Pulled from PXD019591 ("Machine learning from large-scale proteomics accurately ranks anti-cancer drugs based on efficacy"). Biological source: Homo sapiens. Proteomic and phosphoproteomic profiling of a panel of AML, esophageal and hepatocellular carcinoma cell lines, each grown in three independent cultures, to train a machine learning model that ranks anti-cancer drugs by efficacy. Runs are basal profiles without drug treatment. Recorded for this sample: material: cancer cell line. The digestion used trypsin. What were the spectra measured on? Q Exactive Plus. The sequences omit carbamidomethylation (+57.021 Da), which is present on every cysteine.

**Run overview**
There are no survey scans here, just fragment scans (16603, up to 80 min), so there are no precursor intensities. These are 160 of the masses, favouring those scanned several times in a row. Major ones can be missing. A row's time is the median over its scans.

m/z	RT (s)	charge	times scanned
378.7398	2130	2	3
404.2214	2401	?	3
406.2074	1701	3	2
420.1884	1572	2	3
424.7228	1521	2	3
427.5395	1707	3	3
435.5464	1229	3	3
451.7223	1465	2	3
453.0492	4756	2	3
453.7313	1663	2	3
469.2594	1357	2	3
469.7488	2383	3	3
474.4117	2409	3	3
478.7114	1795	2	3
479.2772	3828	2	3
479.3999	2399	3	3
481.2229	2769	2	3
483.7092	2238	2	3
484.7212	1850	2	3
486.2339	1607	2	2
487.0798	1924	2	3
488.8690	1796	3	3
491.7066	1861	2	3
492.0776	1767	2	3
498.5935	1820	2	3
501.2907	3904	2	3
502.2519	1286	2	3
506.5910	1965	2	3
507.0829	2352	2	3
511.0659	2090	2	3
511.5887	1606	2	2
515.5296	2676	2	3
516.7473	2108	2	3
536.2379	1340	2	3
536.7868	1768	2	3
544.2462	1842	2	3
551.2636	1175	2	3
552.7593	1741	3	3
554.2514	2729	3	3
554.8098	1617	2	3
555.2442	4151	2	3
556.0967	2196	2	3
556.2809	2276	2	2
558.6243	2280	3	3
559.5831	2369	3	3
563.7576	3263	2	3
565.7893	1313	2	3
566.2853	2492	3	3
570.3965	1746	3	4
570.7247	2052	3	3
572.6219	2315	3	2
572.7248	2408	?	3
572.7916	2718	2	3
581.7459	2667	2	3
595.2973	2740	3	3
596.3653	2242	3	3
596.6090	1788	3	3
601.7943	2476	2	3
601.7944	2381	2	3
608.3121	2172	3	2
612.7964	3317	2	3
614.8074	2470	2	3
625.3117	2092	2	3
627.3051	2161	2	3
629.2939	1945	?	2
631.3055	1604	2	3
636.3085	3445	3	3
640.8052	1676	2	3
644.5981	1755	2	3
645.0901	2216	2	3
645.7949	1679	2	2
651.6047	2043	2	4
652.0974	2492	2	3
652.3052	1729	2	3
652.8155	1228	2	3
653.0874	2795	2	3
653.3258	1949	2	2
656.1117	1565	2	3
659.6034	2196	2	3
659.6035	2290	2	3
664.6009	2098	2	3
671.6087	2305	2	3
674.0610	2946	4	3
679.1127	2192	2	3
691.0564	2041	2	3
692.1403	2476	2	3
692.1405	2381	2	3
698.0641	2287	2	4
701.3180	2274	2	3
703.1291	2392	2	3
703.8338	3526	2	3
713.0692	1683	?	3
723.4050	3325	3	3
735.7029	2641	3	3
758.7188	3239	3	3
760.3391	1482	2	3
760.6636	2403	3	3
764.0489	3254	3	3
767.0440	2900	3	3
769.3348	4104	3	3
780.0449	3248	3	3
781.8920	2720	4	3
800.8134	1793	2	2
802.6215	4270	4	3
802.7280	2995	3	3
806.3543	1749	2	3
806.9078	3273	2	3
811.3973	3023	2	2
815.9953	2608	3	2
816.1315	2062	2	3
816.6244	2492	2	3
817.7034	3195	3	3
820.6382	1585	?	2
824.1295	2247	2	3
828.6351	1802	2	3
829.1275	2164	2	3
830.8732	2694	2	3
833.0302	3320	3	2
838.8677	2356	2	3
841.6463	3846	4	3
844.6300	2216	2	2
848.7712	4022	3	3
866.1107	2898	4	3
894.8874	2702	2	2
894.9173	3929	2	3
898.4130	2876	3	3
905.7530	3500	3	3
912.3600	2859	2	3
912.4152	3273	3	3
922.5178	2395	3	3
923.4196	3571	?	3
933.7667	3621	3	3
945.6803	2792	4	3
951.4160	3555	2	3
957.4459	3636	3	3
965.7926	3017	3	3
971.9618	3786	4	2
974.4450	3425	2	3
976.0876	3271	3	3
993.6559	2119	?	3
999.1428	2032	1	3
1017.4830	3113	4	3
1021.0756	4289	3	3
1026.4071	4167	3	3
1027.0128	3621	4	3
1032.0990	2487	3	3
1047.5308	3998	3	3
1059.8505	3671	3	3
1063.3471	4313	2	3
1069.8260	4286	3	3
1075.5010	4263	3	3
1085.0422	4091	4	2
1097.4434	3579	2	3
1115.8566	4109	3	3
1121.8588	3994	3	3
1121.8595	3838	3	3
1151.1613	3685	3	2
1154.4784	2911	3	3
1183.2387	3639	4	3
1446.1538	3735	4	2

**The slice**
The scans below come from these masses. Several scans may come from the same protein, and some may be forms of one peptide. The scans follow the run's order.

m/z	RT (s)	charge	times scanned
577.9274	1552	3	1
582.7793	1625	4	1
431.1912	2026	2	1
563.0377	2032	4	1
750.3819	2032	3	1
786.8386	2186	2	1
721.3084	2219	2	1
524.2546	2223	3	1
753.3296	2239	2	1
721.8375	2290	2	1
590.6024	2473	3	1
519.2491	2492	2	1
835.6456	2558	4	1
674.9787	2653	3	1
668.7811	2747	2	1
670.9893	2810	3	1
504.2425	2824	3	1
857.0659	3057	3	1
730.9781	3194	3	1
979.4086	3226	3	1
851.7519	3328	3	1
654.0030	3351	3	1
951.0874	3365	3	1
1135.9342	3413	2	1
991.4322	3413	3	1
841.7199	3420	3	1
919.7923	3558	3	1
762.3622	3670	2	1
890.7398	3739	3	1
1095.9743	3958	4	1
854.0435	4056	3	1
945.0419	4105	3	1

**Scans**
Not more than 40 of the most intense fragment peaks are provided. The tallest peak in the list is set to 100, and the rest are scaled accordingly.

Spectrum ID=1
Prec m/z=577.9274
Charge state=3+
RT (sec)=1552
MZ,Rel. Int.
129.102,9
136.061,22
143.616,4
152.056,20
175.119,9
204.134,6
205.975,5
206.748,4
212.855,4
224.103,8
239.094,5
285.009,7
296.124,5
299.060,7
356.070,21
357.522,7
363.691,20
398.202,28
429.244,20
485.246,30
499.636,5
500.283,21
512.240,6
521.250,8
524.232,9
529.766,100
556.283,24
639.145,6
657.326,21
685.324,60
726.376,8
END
Call: RVNDAEPGS(+79.97)PEAPQGK, 99%
Source protein: ATP-dependent RNA helicase DDX51 (DDX51, Q8N8A6)
Fragment ions: 204.134: y2; 429.244: y4; 500.283: y5; 726.376: y7; 363.691: y7++; 524.232: y10++; 485.246: b4; 556.283: b5; 685.324: b6; 129.102: y1-H2O; 398.202: y8-H3PO4++; 657.326: a6

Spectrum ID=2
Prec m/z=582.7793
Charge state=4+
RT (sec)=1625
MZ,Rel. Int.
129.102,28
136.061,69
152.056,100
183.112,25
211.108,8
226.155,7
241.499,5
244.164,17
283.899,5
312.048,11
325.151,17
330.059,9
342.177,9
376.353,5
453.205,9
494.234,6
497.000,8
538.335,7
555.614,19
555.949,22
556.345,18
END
Call: (-17.03)-QVNQISGAHNTSDKQT(+79.97)PSKPK, 55%; alternatively (-17.03)-QVNQIS(+79.97)GAHNTSDKQTPSKPK, 10%; alternatively (-17.03)-QVNQISGAHNTS(+79.97)DKQTPSKPK, 10%; alternatively (-17.03)-QVNQISGAHNT(+79.97)SDKQTPSKPK, 5%
Source protein: Denticleless protein homolog (DTL, Q9NZJ0)
Fragment ions (top candidate): 244.164: y2; 556.345: y5; 211.108: b2; 325.151: b3; 453.205: b4; 129.102: y1-H2O; 226.155: y2-H2O; 538.335: y5-H2O; 183.112: a2; 342.177: int. VNQ

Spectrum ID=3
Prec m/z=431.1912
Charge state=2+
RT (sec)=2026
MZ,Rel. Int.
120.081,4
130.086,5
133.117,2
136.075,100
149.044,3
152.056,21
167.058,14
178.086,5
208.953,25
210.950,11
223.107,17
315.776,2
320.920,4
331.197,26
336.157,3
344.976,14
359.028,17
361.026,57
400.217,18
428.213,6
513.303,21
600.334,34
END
Call: YSLS(+79.97)PSK, 75%
Source protein: E3 SUMO-protein ligase RanBP2 (RANBP2, P49792) (or a close relative), if the peptide is right
Fragment ions: 331.197: y3; 130.086: y1-NH3; 400.217: y4-H3PO4; 513.303: y5-H3PO4; 600.334: y6-H3PO4; 223.107: a2; 136.075: Y immonium

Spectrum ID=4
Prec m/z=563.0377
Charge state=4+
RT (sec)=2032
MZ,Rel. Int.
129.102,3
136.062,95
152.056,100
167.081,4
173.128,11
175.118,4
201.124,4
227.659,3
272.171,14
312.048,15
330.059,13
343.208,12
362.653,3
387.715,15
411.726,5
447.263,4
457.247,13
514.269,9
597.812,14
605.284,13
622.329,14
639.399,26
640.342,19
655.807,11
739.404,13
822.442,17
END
Call: ESRPGLVTVTSSQST(+79.97)PAKAPR, 45%; alternatively ESRPGLVTVTSSQS(+79.97)TPAKAPR, 20%; alternatively ESRPGLVTVTSS(+79.97)QSTPAKAPR, 15%; alternatively ESRPGLVTVTS(+79.97)SQSTPAKAPR, 10%
Source protein: Denticleless protein homolog (DTL, Q9NZJ0)
Fragment ions (top candidate): 175.118: y1; 272.171: y2; 343.208: y3; 639.399: y6; 605.284: y11++; 655.807: y12++; 640.342: b6; 739.404: b7; 622.329: b6-H2O; 822.442: b8-H2O; 411.726: b8-H2O++

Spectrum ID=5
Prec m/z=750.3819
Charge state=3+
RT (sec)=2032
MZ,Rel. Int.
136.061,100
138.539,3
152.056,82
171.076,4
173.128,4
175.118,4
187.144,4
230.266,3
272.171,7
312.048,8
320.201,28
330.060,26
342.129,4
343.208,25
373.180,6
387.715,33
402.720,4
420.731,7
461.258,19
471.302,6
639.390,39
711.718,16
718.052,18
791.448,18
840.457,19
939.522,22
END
Call: ESRPGLVTVTSSQST(+79.97)PAKAPR, 45%; alternatively ESRPGLVTVTSSQS(+79.97)TPAKAPR, 10%; alternatively ESRPGLVTVTSS(+79.97)QSTPAKAPR, 10%; alternatively ESRPGLVTVTS(+79.97)SQSTPAKAPR, 10%
Source protein: Denticleless protein homolog (DTL, Q9NZJ0)
Fragment ions (top candidate): 175.118: y1; 272.171: y2; 343.208: y3; 471.302: y4; 639.390: y6; 320.201: y6++; 373.180: b3; 840.457: b8; 420.731: b8++; 939.522: b9; 461.258: b9-H2O++

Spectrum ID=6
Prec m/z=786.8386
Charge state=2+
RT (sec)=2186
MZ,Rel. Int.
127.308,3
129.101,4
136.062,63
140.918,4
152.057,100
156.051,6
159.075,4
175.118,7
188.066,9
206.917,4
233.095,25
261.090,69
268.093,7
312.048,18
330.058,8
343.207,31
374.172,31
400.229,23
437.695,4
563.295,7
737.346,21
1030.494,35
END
Call: MELAGSNTTASS(+79.97)PAR, 55%; alternatively MELAGSNTTAS(+79.97)SPAR, 10%; alternatively MELAGS(+79.97)NTTASSPAR, 10%; alternatively MELAGSNTT(+79.97)ASSPAR, 5%
Source protein: Bromodomain adjacent to zinc finger domain protein 2A (BAZ2A, Q9UIF9)
Fragment ions (top candidate): 175.118: y1; 343.207: y3; 261.090: b2; 374.172: b3; 1030.494: y11-H3PO4; 233.095: a2; 159.075: int. AS

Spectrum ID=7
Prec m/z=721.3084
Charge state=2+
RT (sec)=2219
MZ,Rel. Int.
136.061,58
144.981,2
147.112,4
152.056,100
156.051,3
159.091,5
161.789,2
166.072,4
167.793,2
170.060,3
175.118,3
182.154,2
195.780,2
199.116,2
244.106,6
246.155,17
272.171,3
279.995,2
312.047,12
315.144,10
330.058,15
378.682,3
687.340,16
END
Call: WGAATTS(+79.97)PAASDAR, 80%; alternatively WGAAT(+79.97)TSPAASDAR, 5%
Source protein: Poly(ADP-ribose) glycohydrolase (PARG, Q86W56)
Fragment ions (top candidate): 175.118: y1; 246.155: y2; 687.340: y7; 244.106: b2; 315.144: b3; 378.682: y8-H3PO4++; 159.091: W immonium

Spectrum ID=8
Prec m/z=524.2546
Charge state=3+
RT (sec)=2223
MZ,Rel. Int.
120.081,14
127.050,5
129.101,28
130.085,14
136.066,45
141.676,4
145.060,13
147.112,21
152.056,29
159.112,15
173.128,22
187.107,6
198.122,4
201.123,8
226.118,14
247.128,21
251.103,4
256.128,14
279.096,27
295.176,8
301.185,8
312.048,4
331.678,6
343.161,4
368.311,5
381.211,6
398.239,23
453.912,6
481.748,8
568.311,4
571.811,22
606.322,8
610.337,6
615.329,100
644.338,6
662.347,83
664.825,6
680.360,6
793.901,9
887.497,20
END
Call: GSVSSVS(+79.97)PKPPSSFK, 70%; alternatively GSVSS(+79.97)VSPKPPSSFK, 25%
Source protein: Denticleless protein homolog (DTL, Q9NZJ0)
Fragment ions (top candidate): 147.112: y1; 381.211: y3; 662.347: y6; 331.678: y6++; 887.497: y8; 145.060: b2; 129.101: y1-H2O; 130.085: y1-NH3; 644.338: y6-H2O; 571.811: y11-H3PO4++; 615.329: y12-H3PO4++; 127.050: b2-H2O; 226.118: b3-H2O; 159.112: int. SV-CO; 187.107: int. SV; 120.081: F immonium

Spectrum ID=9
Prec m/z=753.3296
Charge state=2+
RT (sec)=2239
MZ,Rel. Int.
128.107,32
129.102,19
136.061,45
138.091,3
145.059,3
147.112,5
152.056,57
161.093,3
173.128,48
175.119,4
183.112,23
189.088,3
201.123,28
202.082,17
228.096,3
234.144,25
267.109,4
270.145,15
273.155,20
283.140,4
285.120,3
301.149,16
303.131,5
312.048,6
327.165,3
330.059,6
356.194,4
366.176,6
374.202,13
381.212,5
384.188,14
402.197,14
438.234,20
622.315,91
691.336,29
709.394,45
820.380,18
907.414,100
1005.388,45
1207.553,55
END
Call: VTSGGVSES(+79.97)PSGFSK, 98%
Source protein: Serine/threonine-protein kinase Chk1 (CHEK1, O14757)
Fragment ions: 147.112: y1; 234.144: y2; 381.212: y3; 438.234: y4; 622.315: y6; 1005.388: y9; 201.123: b2; 402.197: b5; 129.102: y1-H2O; 691.336: y7-H3PO4; 820.380: y8-H3PO4; 907.414: y9-H3PO4; 1207.553: y13-H3PO4; 183.112: b2-H2O; 270.145: b3-H2O; 327.165: b4-H2O; 384.188: b5-H2O; 173.128: a2; 374.202: a5; 145.059: int. SG; 161.093: int. TS-CO; 189.088: int. TS; 202.082: int. SGG; 301.149: int. SGGV; 303.131: int. TSGG

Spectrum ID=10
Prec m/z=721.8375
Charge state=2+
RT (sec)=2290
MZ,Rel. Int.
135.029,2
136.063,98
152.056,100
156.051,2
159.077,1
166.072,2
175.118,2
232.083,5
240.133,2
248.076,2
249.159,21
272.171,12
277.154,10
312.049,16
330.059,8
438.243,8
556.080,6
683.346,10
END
Call: YIASVQGSTPS(+79.97)PR, 80%
Source protein: E3 SUMO-protein ligase RanBP2 (RANBP2, P49792), if the peptide is right
Fragment ions: 175.118: y1; 272.171: y2; 277.154: b2; 438.243: y4-H3PO4; 683.346: y7-H3PO4; 249.159: a2

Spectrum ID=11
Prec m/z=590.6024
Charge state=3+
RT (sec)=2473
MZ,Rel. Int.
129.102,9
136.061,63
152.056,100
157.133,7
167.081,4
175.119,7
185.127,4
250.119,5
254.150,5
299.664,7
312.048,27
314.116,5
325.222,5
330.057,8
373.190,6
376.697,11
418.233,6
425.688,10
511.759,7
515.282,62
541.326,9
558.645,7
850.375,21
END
Call: LAS(+79.97)PM(+15.99)KPVPGT(+79.97)PPSSK, 90%
Source protein: Mediator of RNA polymerase II transcription subunit 1 (MED1, Q15648)
Fragment ions: 418.233: y4; 515.282: y5; 850.375: y8; 425.688: y8++; 185.127: b2; 129.102: y1-H2O; 299.664: y6-H3PO4++; 376.697: y8-H3PO4++; 254.150: b3-H3PO4; 157.133: a2; 325.222: int. KPV; 373.190: int. PM(+15.99)K

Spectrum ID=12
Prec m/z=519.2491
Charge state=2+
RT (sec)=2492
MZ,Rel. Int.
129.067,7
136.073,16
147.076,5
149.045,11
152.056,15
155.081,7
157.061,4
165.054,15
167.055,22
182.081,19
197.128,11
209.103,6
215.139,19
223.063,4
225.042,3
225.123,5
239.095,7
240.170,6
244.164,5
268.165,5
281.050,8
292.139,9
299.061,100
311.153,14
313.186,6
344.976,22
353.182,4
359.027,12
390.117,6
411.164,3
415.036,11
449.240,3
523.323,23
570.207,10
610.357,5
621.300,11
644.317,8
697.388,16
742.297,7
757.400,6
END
Call: ELSSPIS(+79.97)PK, 99%
Source protein: Microtubule-associated protein 1A (MAP1A, P78559)
Fragment ions: 244.164: y2; 411.164: y3; 621.300: y5; 311.153: y5++; 313.186: y3-H3PO4; 523.323: y5-H3PO4; 610.357: y6-H3PO4; 697.388: y7-H3PO4; 225.123: b2-H2O; 215.139: a2

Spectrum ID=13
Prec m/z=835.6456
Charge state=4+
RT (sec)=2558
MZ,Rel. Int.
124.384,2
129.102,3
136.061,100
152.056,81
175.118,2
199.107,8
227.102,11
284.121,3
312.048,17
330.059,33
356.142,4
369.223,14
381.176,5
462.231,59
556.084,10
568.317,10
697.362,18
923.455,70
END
Call: GTEPS(+79.97)PGGTPQPSRPVSPAGPPEGVPEEAQPPR, 20%; alternatively GTEPSPGGTPQPSRPVS(+79.97)PAGPPEGVPEEAQPPR, 20%; alternatively GTEPSPGGT(+79.97)PQPSRPVSPAGPPEGVPEEAQPPR, 10%
Source protein: B-cell CLL/lymphoma 7 protein family member C (BCL7C, Q8WUZ0), if the peptide is right
Fragment ions (top candidate): 175.118: y1; 369.223: y3; 568.317: y5; 697.362: y6; 923.455: y8; 462.231: y8++; 284.121: int. PEG; 356.142: int. PEE; 381.176: int. GPPE

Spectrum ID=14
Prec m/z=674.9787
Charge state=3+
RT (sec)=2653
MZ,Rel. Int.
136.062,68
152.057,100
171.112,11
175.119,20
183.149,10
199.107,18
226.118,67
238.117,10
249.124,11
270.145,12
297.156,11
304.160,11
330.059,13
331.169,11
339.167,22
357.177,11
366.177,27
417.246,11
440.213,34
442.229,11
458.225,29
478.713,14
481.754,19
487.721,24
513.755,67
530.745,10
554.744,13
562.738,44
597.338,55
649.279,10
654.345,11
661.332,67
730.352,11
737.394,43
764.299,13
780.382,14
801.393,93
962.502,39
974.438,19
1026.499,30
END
Call: TPASTPVSGTPQAS(+79.97)PM(+15.99)IER, 99%
Source protein: BAR/IMD domain-containing adapter protein 2-like 1 (BAIAP2L1, Q9UHR4)
Fragment ions: 175.119: y1; 304.160: y2; 417.246: y3; 661.332: y5; 331.169: y5++; 562.738: y9++; 199.107: b2; 270.145: b3; 357.177: b4; 458.225: b5; 654.345: b7; 597.338: y5-CH4SO; 730.352: y6-H3PO4; 801.393: y7-H3PO4; 1026.499: y9-H3PO4; 513.755: y9-H3PO4++; 530.745: y9-CH4SO++; 339.167: b4-H2O; 440.213: b5-H2O; 780.382: b9-H2O; 171.112: a2; 226.118: int. PQ; 297.156: int. PQA; 442.229: int. PVSGT

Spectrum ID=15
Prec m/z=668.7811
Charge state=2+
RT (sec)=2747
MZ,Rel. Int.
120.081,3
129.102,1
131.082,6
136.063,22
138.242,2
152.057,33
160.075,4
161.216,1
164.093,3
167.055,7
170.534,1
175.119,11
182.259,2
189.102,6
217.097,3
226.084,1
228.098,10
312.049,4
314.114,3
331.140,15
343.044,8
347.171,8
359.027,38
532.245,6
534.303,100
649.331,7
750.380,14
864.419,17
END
Call: SAS(+79.97)FNTDPYVR, 60%; alternatively S(+79.97)ASFNTDPYVR, 40%
Source protein: Protein argonaute-2 (AGO2, Q9UKV8)
Fragment ions (top candidate): 175.119: y1; 534.303: y4; 649.331: y5; 750.380: y6; 864.419: y7; 228.098: b3-H3PO4; 131.082: a2; 120.081: F immonium

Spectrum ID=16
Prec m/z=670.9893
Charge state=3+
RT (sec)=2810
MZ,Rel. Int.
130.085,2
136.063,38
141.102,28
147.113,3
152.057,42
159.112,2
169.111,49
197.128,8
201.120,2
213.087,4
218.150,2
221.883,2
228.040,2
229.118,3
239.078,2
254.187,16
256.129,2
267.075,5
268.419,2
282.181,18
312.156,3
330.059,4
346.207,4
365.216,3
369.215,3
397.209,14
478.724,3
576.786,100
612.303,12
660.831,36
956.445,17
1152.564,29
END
Call: S(+79.97)VIDPVPAPVGDSHVDGAAK, 99%
Source protein: Serine/threonine-protein kinase PAK 2 (PAK2, Q13177)
Fragment ions: 147.113: y1; 218.150: y2; 346.207: y4; 478.724: y10++; 1152.564: y12; 576.786: y12++; 612.303: y13++; 660.831: y14++; 267.075: b2; 956.445: b9; 130.085: y1-NH3; 201.120: y2-NH3; 282.181: b3-H3PO4; 397.209: b4-H3PO4; 239.078: a2; 197.128: int. PV; 213.087: int. DP; 229.118: int. ID; 312.156: int. DPV; 365.216: int. PVPA

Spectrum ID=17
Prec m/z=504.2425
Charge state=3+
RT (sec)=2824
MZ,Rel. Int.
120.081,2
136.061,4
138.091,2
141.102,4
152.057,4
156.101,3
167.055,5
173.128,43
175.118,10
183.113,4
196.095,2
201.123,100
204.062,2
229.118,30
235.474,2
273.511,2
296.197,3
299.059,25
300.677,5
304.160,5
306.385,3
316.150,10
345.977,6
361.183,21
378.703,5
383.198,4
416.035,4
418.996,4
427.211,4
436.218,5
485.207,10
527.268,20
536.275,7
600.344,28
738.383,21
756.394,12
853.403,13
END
Call: DLISLDSS(+79.97)PAKER, 80%; alternatively DLISLDS(+79.97)SPAKER, 20%
Source protein: Transcription factor SOX-13 (SOX13, Q9UN79)
Fragment ions (top candidate): 175.118: y1; 304.160: y2; 600.344: y5; 300.677: y5++; 485.207: y8++; 229.118: b2; 756.394: y7-H3PO4; 378.703: y7-H3PO4++; 436.218: y8-H3PO4++; 536.275: y10-H3PO4++; 201.123: a2; 316.150: int. SLD

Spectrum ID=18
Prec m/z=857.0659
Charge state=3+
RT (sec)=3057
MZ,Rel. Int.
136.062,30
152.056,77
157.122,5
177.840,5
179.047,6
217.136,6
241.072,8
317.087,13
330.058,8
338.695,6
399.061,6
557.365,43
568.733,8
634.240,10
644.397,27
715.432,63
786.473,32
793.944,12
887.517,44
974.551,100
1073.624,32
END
Call: SSSSSSQPEHS(+79.97)AMLVSTAASPSLIK, 15%; alternatively SSSSSS(+79.97)QPEHSAMLVSTAASPSLIK, 15%; alternatively S(+79.97)SSSSSQPEHSAMLVSTAASPSLIK, 10%; alternatively SSSSS(+79.97)SQPEHSAMLVSTAASPSLIK, 10%
Source protein: Lamina-associated polypeptide 2, isoform alpha (TMPO, P42166), if the peptide is right
Fragment ions (top candidate): 557.365: y5; 644.397: y6; 715.432: y7; 786.473: y8; 887.517: y9; 974.551: y10; 1073.624: y11

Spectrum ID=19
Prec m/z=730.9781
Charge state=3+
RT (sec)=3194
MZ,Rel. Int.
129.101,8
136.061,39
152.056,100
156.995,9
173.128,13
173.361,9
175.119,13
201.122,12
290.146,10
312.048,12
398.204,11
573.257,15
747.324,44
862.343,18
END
Call: TVSQQSFDGVS(+79.97)LDSSGPEDR, 45%; alternatively TVS(+79.97)QQSFDGVSLDSSGPEDR, 25%; alternatively TVSQQS(+79.97)FDGVSLDSSGPEDR, 20%
Source protein: Bridge-like lipid transfer protein family member 3A (BLTP3A, Q6BDS2)
Fragment ions (top candidate): 175.119: y1; 290.146: y2; 573.257: y5; 747.324: y7; 862.343: y8; 201.122: b2; 398.204: b4-H2O; 173.128: a2

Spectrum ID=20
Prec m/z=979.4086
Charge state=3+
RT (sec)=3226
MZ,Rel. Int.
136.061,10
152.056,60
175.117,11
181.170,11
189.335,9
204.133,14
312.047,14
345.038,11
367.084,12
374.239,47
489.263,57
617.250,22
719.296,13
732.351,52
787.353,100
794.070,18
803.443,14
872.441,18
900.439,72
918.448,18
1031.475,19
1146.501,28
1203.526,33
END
Call: RTDEDAVLMDGMT(+79.97)ESDTASVNEN(+0.98)GLGK, 90%
Source protein: a variant or close relative of RNA-binding protein FXR1 (FXR1, P51114)
Fragment ions: 204.133: y2; 374.239: y4; 489.263: y5; 732.351: y7; 918.448: y9; 617.250: b5; 787.353: b7; 900.439: b8; 1031.475: b9; 1146.501: b10; 1203.526: b11; 872.441: a8

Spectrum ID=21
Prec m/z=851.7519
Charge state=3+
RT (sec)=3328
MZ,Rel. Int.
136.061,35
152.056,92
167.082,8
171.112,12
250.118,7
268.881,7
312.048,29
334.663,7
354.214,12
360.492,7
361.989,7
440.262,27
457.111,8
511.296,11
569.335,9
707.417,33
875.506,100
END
Call: S(+79.97)KSFDYGSLSLTGPSAPAPVAPPAR, 10%; alternatively SKSFDY(+79.97)GSLSLTGPSAPAPVAPPAR, 10%; alternatively SKSFDYGSLS(+79.97)LTGPSAPAPVAPPAR, 10%; alternatively SKS(+79.97)FDYGSLSLTGPSAPAPVAPPAR, 10%
Source protein: Transcription factor HIVEP3 (HIVEP3, Q5T1R4), if the peptide is right
Fragment ions (top candidate): 440.262: y4; 511.296: y5; 707.417: y7; 354.214: y7++; 875.506: y9; 171.112: int. VA

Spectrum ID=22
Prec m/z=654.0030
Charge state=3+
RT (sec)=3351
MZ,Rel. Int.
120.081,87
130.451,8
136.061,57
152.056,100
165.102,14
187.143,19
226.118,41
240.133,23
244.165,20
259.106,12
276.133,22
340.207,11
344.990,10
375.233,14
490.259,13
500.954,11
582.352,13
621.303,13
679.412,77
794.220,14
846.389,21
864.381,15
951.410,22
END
Call: FQSPQIQATIS(+79.97)PPLQPK, 60%; alternatively FQS(+79.97)PQIQATISPPLQPK, 15%; alternatively FQSPQIQAT(+79.97)ISPPLQPK, 15%
Source protein: ATP-dependent RNA helicase DHX29 (DHX29, Q7Z478)
Fragment ions (top candidate): 244.165: y2; 582.352: y5; 679.412: y6; 340.207: y6++; 276.133: b2; 259.106: b2-NH3; 120.081: F immonium

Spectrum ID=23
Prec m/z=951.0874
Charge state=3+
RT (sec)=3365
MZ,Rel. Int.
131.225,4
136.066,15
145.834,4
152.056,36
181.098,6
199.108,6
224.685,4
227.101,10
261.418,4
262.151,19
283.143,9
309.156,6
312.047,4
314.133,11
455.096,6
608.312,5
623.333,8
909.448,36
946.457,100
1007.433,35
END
Call: T(+79.97)VRKICALDDHVCMAFAGLT(+79.97)ADAR, 60%
Source protein: Isoform 3 of Proteasome subunit alpha-type 8 (PSMA8, Q8TAA3-5), if the peptide is right
Fragment ions: 181.098: y3++; 1007.433: y18++; 283.143: b4++; 909.448: b7

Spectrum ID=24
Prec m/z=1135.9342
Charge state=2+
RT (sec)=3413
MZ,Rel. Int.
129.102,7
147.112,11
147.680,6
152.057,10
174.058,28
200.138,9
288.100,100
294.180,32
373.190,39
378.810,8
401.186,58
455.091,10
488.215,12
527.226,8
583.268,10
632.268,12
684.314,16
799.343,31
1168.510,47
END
Call: (+42.01)-MNISGSSCGS(+79.97)PNSADTSSDFK, 65%; alternatively (+42.01)-MNISGSS(+79.97)CGSPNSADTSSDFK, 25%
Source protein: DNA endonuclease RBBP8 (RBBP8, Q99708)
Fragment ions (top candidate): 147.112: y1; 294.180: y2; 583.268: y5; 684.314: y6; 799.343: y7; 1168.510: y11; 174.058: b1; 288.100: b2; 401.186: b3; 488.215: b4; 632.268: b6; 129.102: y1-H2O; 527.226: b5-H2O; 373.190: a3

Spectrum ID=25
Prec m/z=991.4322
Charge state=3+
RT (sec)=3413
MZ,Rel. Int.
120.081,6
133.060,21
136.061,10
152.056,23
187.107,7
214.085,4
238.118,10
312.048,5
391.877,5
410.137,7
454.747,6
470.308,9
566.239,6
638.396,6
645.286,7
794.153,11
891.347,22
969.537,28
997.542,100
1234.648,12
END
Call: RLLSPAGSSGAPAS(+79.97)PACSSPPSSEFM(+15.99)DVN, 35%; alternatively RLLSPAGSSGAPASPACSS(+79.97)PPSSEFM(+15.99)DVN, 15%
Source protein: Ubiquitin carboxyl-terminal hydrolase 11 (USP11, P51784), if the peptide is right
Fragment ions (top candidate): 133.060: y1; 470.308: b4; 638.396: b6; 997.542: b11; 454.747: b10-H2O++; 1234.648: b14-H3PO4; 410.137: int. FM(+15.99)D; 645.286: int. PPSSEF; 120.081: F immonium

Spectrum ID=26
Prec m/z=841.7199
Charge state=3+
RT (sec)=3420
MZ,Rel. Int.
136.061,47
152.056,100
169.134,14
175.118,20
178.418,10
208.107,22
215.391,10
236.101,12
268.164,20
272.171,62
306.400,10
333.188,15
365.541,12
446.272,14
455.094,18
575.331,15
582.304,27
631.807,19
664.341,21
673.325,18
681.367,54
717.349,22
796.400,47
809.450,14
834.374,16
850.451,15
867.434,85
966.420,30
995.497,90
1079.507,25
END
Call: ATLVESSTSGFT(+79.97)PGGGGSSVSMIASR, 50%; alternatively ATLVESSTSGFTPGGGGS(+79.97)SVSMIASR, 10%; alternatively AT(+79.97)LVESSTSGFTPGGGGSSVSMIASR, 10%; alternatively ATLVES(+79.97)STSGFTPGGGGSSVSMIASR, 5%
Source protein: Nuclear autoantigenic sperm protein (NASP, P49321), if the peptide is right
Fragment ions (top candidate): 175.118: y1; 333.188: y3; 446.272: y4; 664.341: y6; 850.451: y8; 631.807: y14++; 673.325: y15-H3PO4++; 268.164: b3-H2O

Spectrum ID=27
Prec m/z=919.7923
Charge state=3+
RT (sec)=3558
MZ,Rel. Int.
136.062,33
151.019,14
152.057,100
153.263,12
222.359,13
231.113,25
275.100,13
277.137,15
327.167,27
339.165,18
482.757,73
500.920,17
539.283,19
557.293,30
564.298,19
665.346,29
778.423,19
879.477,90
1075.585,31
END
Call: TTPSATSLPQTVVMTS(+79.97)PVTLTSQTTK, 30%; alternatively TT(+79.97)PSATSLPQTVVMTSPVTLTSQTTK, 10%; alternatively TTPSATSLPQTVVMT(+79.97)SPVTLTSQTTK, 5%
Source protein: Cyclic AMP-dependent transcription factor ATF-1 (ATF1, P18846), if the peptide is right
Fragment ions (top candidate): 564.298: y5; 665.346: y6; 778.423: y7; 879.477: y8; 327.167: int. PQT; 557.293: int. PSATSL

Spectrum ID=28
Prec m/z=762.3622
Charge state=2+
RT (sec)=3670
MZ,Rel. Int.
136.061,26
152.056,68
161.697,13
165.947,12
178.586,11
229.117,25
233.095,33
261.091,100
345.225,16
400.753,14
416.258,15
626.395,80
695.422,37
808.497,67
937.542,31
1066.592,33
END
Call: MEVEELS(+79.97)PLALGR, 99%
Source protein: M-phase inducer phosphatase 2 (CDC25B, P30305)
Fragment ions: 345.225: y3; 416.258: y4; 626.395: y6; 261.091: b2; 695.422: y7-H3PO4; 808.497: y8-H3PO4; 937.542: y9-H3PO4; 1066.592: y10-H3PO4; 233.095: a2; 229.117: int. EV

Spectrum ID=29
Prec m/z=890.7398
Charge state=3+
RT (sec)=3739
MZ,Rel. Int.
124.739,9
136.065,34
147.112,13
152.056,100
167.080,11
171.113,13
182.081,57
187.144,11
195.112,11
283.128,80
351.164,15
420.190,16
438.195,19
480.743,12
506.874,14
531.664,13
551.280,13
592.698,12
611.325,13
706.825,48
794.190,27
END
Call: no confident match

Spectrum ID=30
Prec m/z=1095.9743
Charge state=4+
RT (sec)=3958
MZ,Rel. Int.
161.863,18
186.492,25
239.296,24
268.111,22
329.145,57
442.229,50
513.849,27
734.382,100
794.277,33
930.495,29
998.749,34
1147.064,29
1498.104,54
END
Call: (+42.01)-SAAGLLAPAPAQAGAPPAPEY(+79.97)YPEEDEELESAEDDERSCR, 30%; alternatively (+42.01)-SAAGLLAPAPAQAGAPPAPEYY(+79.97)PEEDEELESAEDDERSCR, 25%
Source protein: Sin3 histone deacetylase corepressor complex component SDS3 (SUDS3, Q9H7L9), if the peptide is right
Fragment ions (top candidate): 1498.104: y24++; 329.145: b4; 442.229: b5

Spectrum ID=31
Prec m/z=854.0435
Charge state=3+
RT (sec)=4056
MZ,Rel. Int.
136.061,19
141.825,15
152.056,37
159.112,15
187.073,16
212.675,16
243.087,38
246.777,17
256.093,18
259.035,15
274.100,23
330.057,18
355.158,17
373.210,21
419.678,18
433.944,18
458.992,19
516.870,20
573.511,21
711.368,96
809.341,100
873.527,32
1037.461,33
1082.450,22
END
Call: DASVFQDESNMSVLDIPSAT(+79.97)PEK, 50%; alternatively DASVFQDESNMSVLDIPS(+79.97)ATPEK, 10%
Source protein: Transcription initiation factor TFIID subunit 1 (TAF1, P21675), if the peptide is right
Fragment ions (top candidate): 373.210: y3; 809.341: y7; 1037.461: y9; 187.073: b2; 274.100: b3; 711.368: y7-H3PO4; 256.093: b3-H2O; 355.158: b4-H2O

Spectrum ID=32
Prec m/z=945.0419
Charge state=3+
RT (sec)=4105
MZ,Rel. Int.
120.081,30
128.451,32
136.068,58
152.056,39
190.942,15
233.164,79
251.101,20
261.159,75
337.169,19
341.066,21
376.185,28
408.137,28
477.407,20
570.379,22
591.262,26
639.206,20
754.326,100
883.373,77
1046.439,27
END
Call: IFLDLDTDDDLNS(+79.97)DDYEYEDEAK, 45%; alternatively IFLDLDT(+79.97)DDDLNSDDYEYEDEAK, 15%
Source protein: Ubiquitin carboxyl-terminal hydrolase 13 (USP13, Q92995), if the peptide is right
Fragment ions (top candidate): 591.262: y5; 754.326: y6; 883.373: y7; 1046.439: y8; 261.159: b2; 233.164: a2; 376.185: int. FLD; 120.081: F immonium

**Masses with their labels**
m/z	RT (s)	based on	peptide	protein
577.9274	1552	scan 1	RVNDAEPGS(+79.97)PEAPQGK	DDX51
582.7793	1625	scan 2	(-17.03)-QVNQISGAHNTSDKQT(+79.97)PSKPK (site uncertain)	DTL
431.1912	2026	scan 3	YSLS(+79.97)PSK (uncertain)	RANBP2 (or a close relative), if the peptide is right
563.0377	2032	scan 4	ESRPGLVTVTSSQST(+79.97)PAKAPR (site uncertain)	DTL
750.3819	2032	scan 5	ESRPGLVTVTSSQST(+79.97)PAKAPR (site uncertain)	DTL
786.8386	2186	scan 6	MELAGSNTTASS(+79.97)PAR (site uncertain)	BAZ2A
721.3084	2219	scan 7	WGAATTS(+79.97)PAASDAR (site uncertain)	PARG
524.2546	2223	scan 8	GSVSSVS(+79.97)PKPPSSFK (site uncertain)	DTL
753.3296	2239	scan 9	VTSGGVSES(+79.97)PSGFSK	CHEK1
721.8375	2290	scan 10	YIASVQGSTPS(+79.97)PR (uncertain)	RANBP2, if the peptide is right
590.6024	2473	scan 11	LAS(+79.97)PM(+15.99)KPVPGT(+79.97)PPSSK	MED1
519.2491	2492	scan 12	ELSSPIS(+79.97)PK	MAP1A
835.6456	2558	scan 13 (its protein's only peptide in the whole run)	GTEPS(+79.97)PGGTPQPSRPVSPAGPPEGVPEEAQPPR (only a guess)	BCL7C, if the peptide is right (rests on one peptide)
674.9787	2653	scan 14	TPASTPVSGTPQAS(+79.97)PM(+15.99)IER	BAIAP2L1
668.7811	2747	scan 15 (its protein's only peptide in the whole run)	SAS(+79.97)FNTDPYVR (site uncertain)	AGO2 (rests on one peptide)
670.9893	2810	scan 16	S(+79.97)VIDPVPAPVGDSHVDGAAK	PAK2
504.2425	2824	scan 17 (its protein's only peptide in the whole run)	DLISLDSS(+79.97)PAKER (site uncertain)	SOX13 (rests on one peptide)
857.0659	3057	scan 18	SSSSSSQPEHS(+79.97)AMLVSTAASPSLIK (only a guess)	TMPO, if the peptide is right
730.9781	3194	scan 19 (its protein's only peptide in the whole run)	TVSQQSFDGVS(+79.97)LDSSGPEDR (site uncertain)	BLTP3A (rests on one peptide)
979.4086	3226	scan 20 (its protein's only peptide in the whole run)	RTDEDAVLMDGMT(+79.97)ESDTASVNEN(+0.98)GLGK	a variant or close relative of FXR1 (rests on one peptide)
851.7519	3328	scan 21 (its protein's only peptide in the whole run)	S(+79.97)KSFDYGSLSLTGPSAPAPVAPPAR (only a guess)	HIVEP3, if the peptide is right (rests on one peptide)
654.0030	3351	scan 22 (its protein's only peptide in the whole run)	FQSPQIQATIS(+79.97)PPLQPK (site uncertain)	DHX29 (rests on one peptide)
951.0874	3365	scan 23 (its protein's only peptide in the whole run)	T(+79.97)VRKICALDDHVCMAFAGLT(+79.97)ADAR (uncertain)	PSMA8, if the peptide is right (rests on one peptide)
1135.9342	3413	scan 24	(+42.01)-MNISGSSCGS(+79.97)PNSADTSSDFK (site uncertain)	RBBP8
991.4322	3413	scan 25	RLLSPAGSSGAPAS(+79.97)PACSSPPSSEFM(+15.99)DVN (only a guess)	USP11, if the peptide is right
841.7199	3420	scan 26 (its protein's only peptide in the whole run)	ATLVESSTSGFT(+79.97)PGGGGSSVSMIASR (only a guess)	NASP, if the peptide is right (rests on one peptide)
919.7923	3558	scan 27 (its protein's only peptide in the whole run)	TTPSATSLPQTVVMTS(+79.97)PVTLTSQTTK (only a guess)	ATF1, if the peptide is right (rests on one peptide)
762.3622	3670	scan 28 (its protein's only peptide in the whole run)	MEVEELS(+79.97)PLALGR	CDC25B (rests on one peptide)
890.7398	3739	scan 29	no label	-
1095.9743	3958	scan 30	(+42.01)-SAAGLLAPAPAQAGAPPAPEY(+79.97)YPEEDEELESAEDDERSCR (only a guess)	SUDS3, if the peptide is right
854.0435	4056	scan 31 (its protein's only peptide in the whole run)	DASVFQDESNMSVLDIPSAT(+79.97)PEK (uncertain)	TAF1, if the peptide is right (rests on one peptide)
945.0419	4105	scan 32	IFLDLDTDDDLNS(+79.97)DDYEYEDEAK (only a guess)	USP13, if the peptide is right

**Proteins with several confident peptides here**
- Scans 2, 4, 5 and 8: 3 peptides of Denticleless protein homolog (DTL, Q9NZJ0). These scans cover residues 181-201, 415-435 and 484-498 of its 730 residues.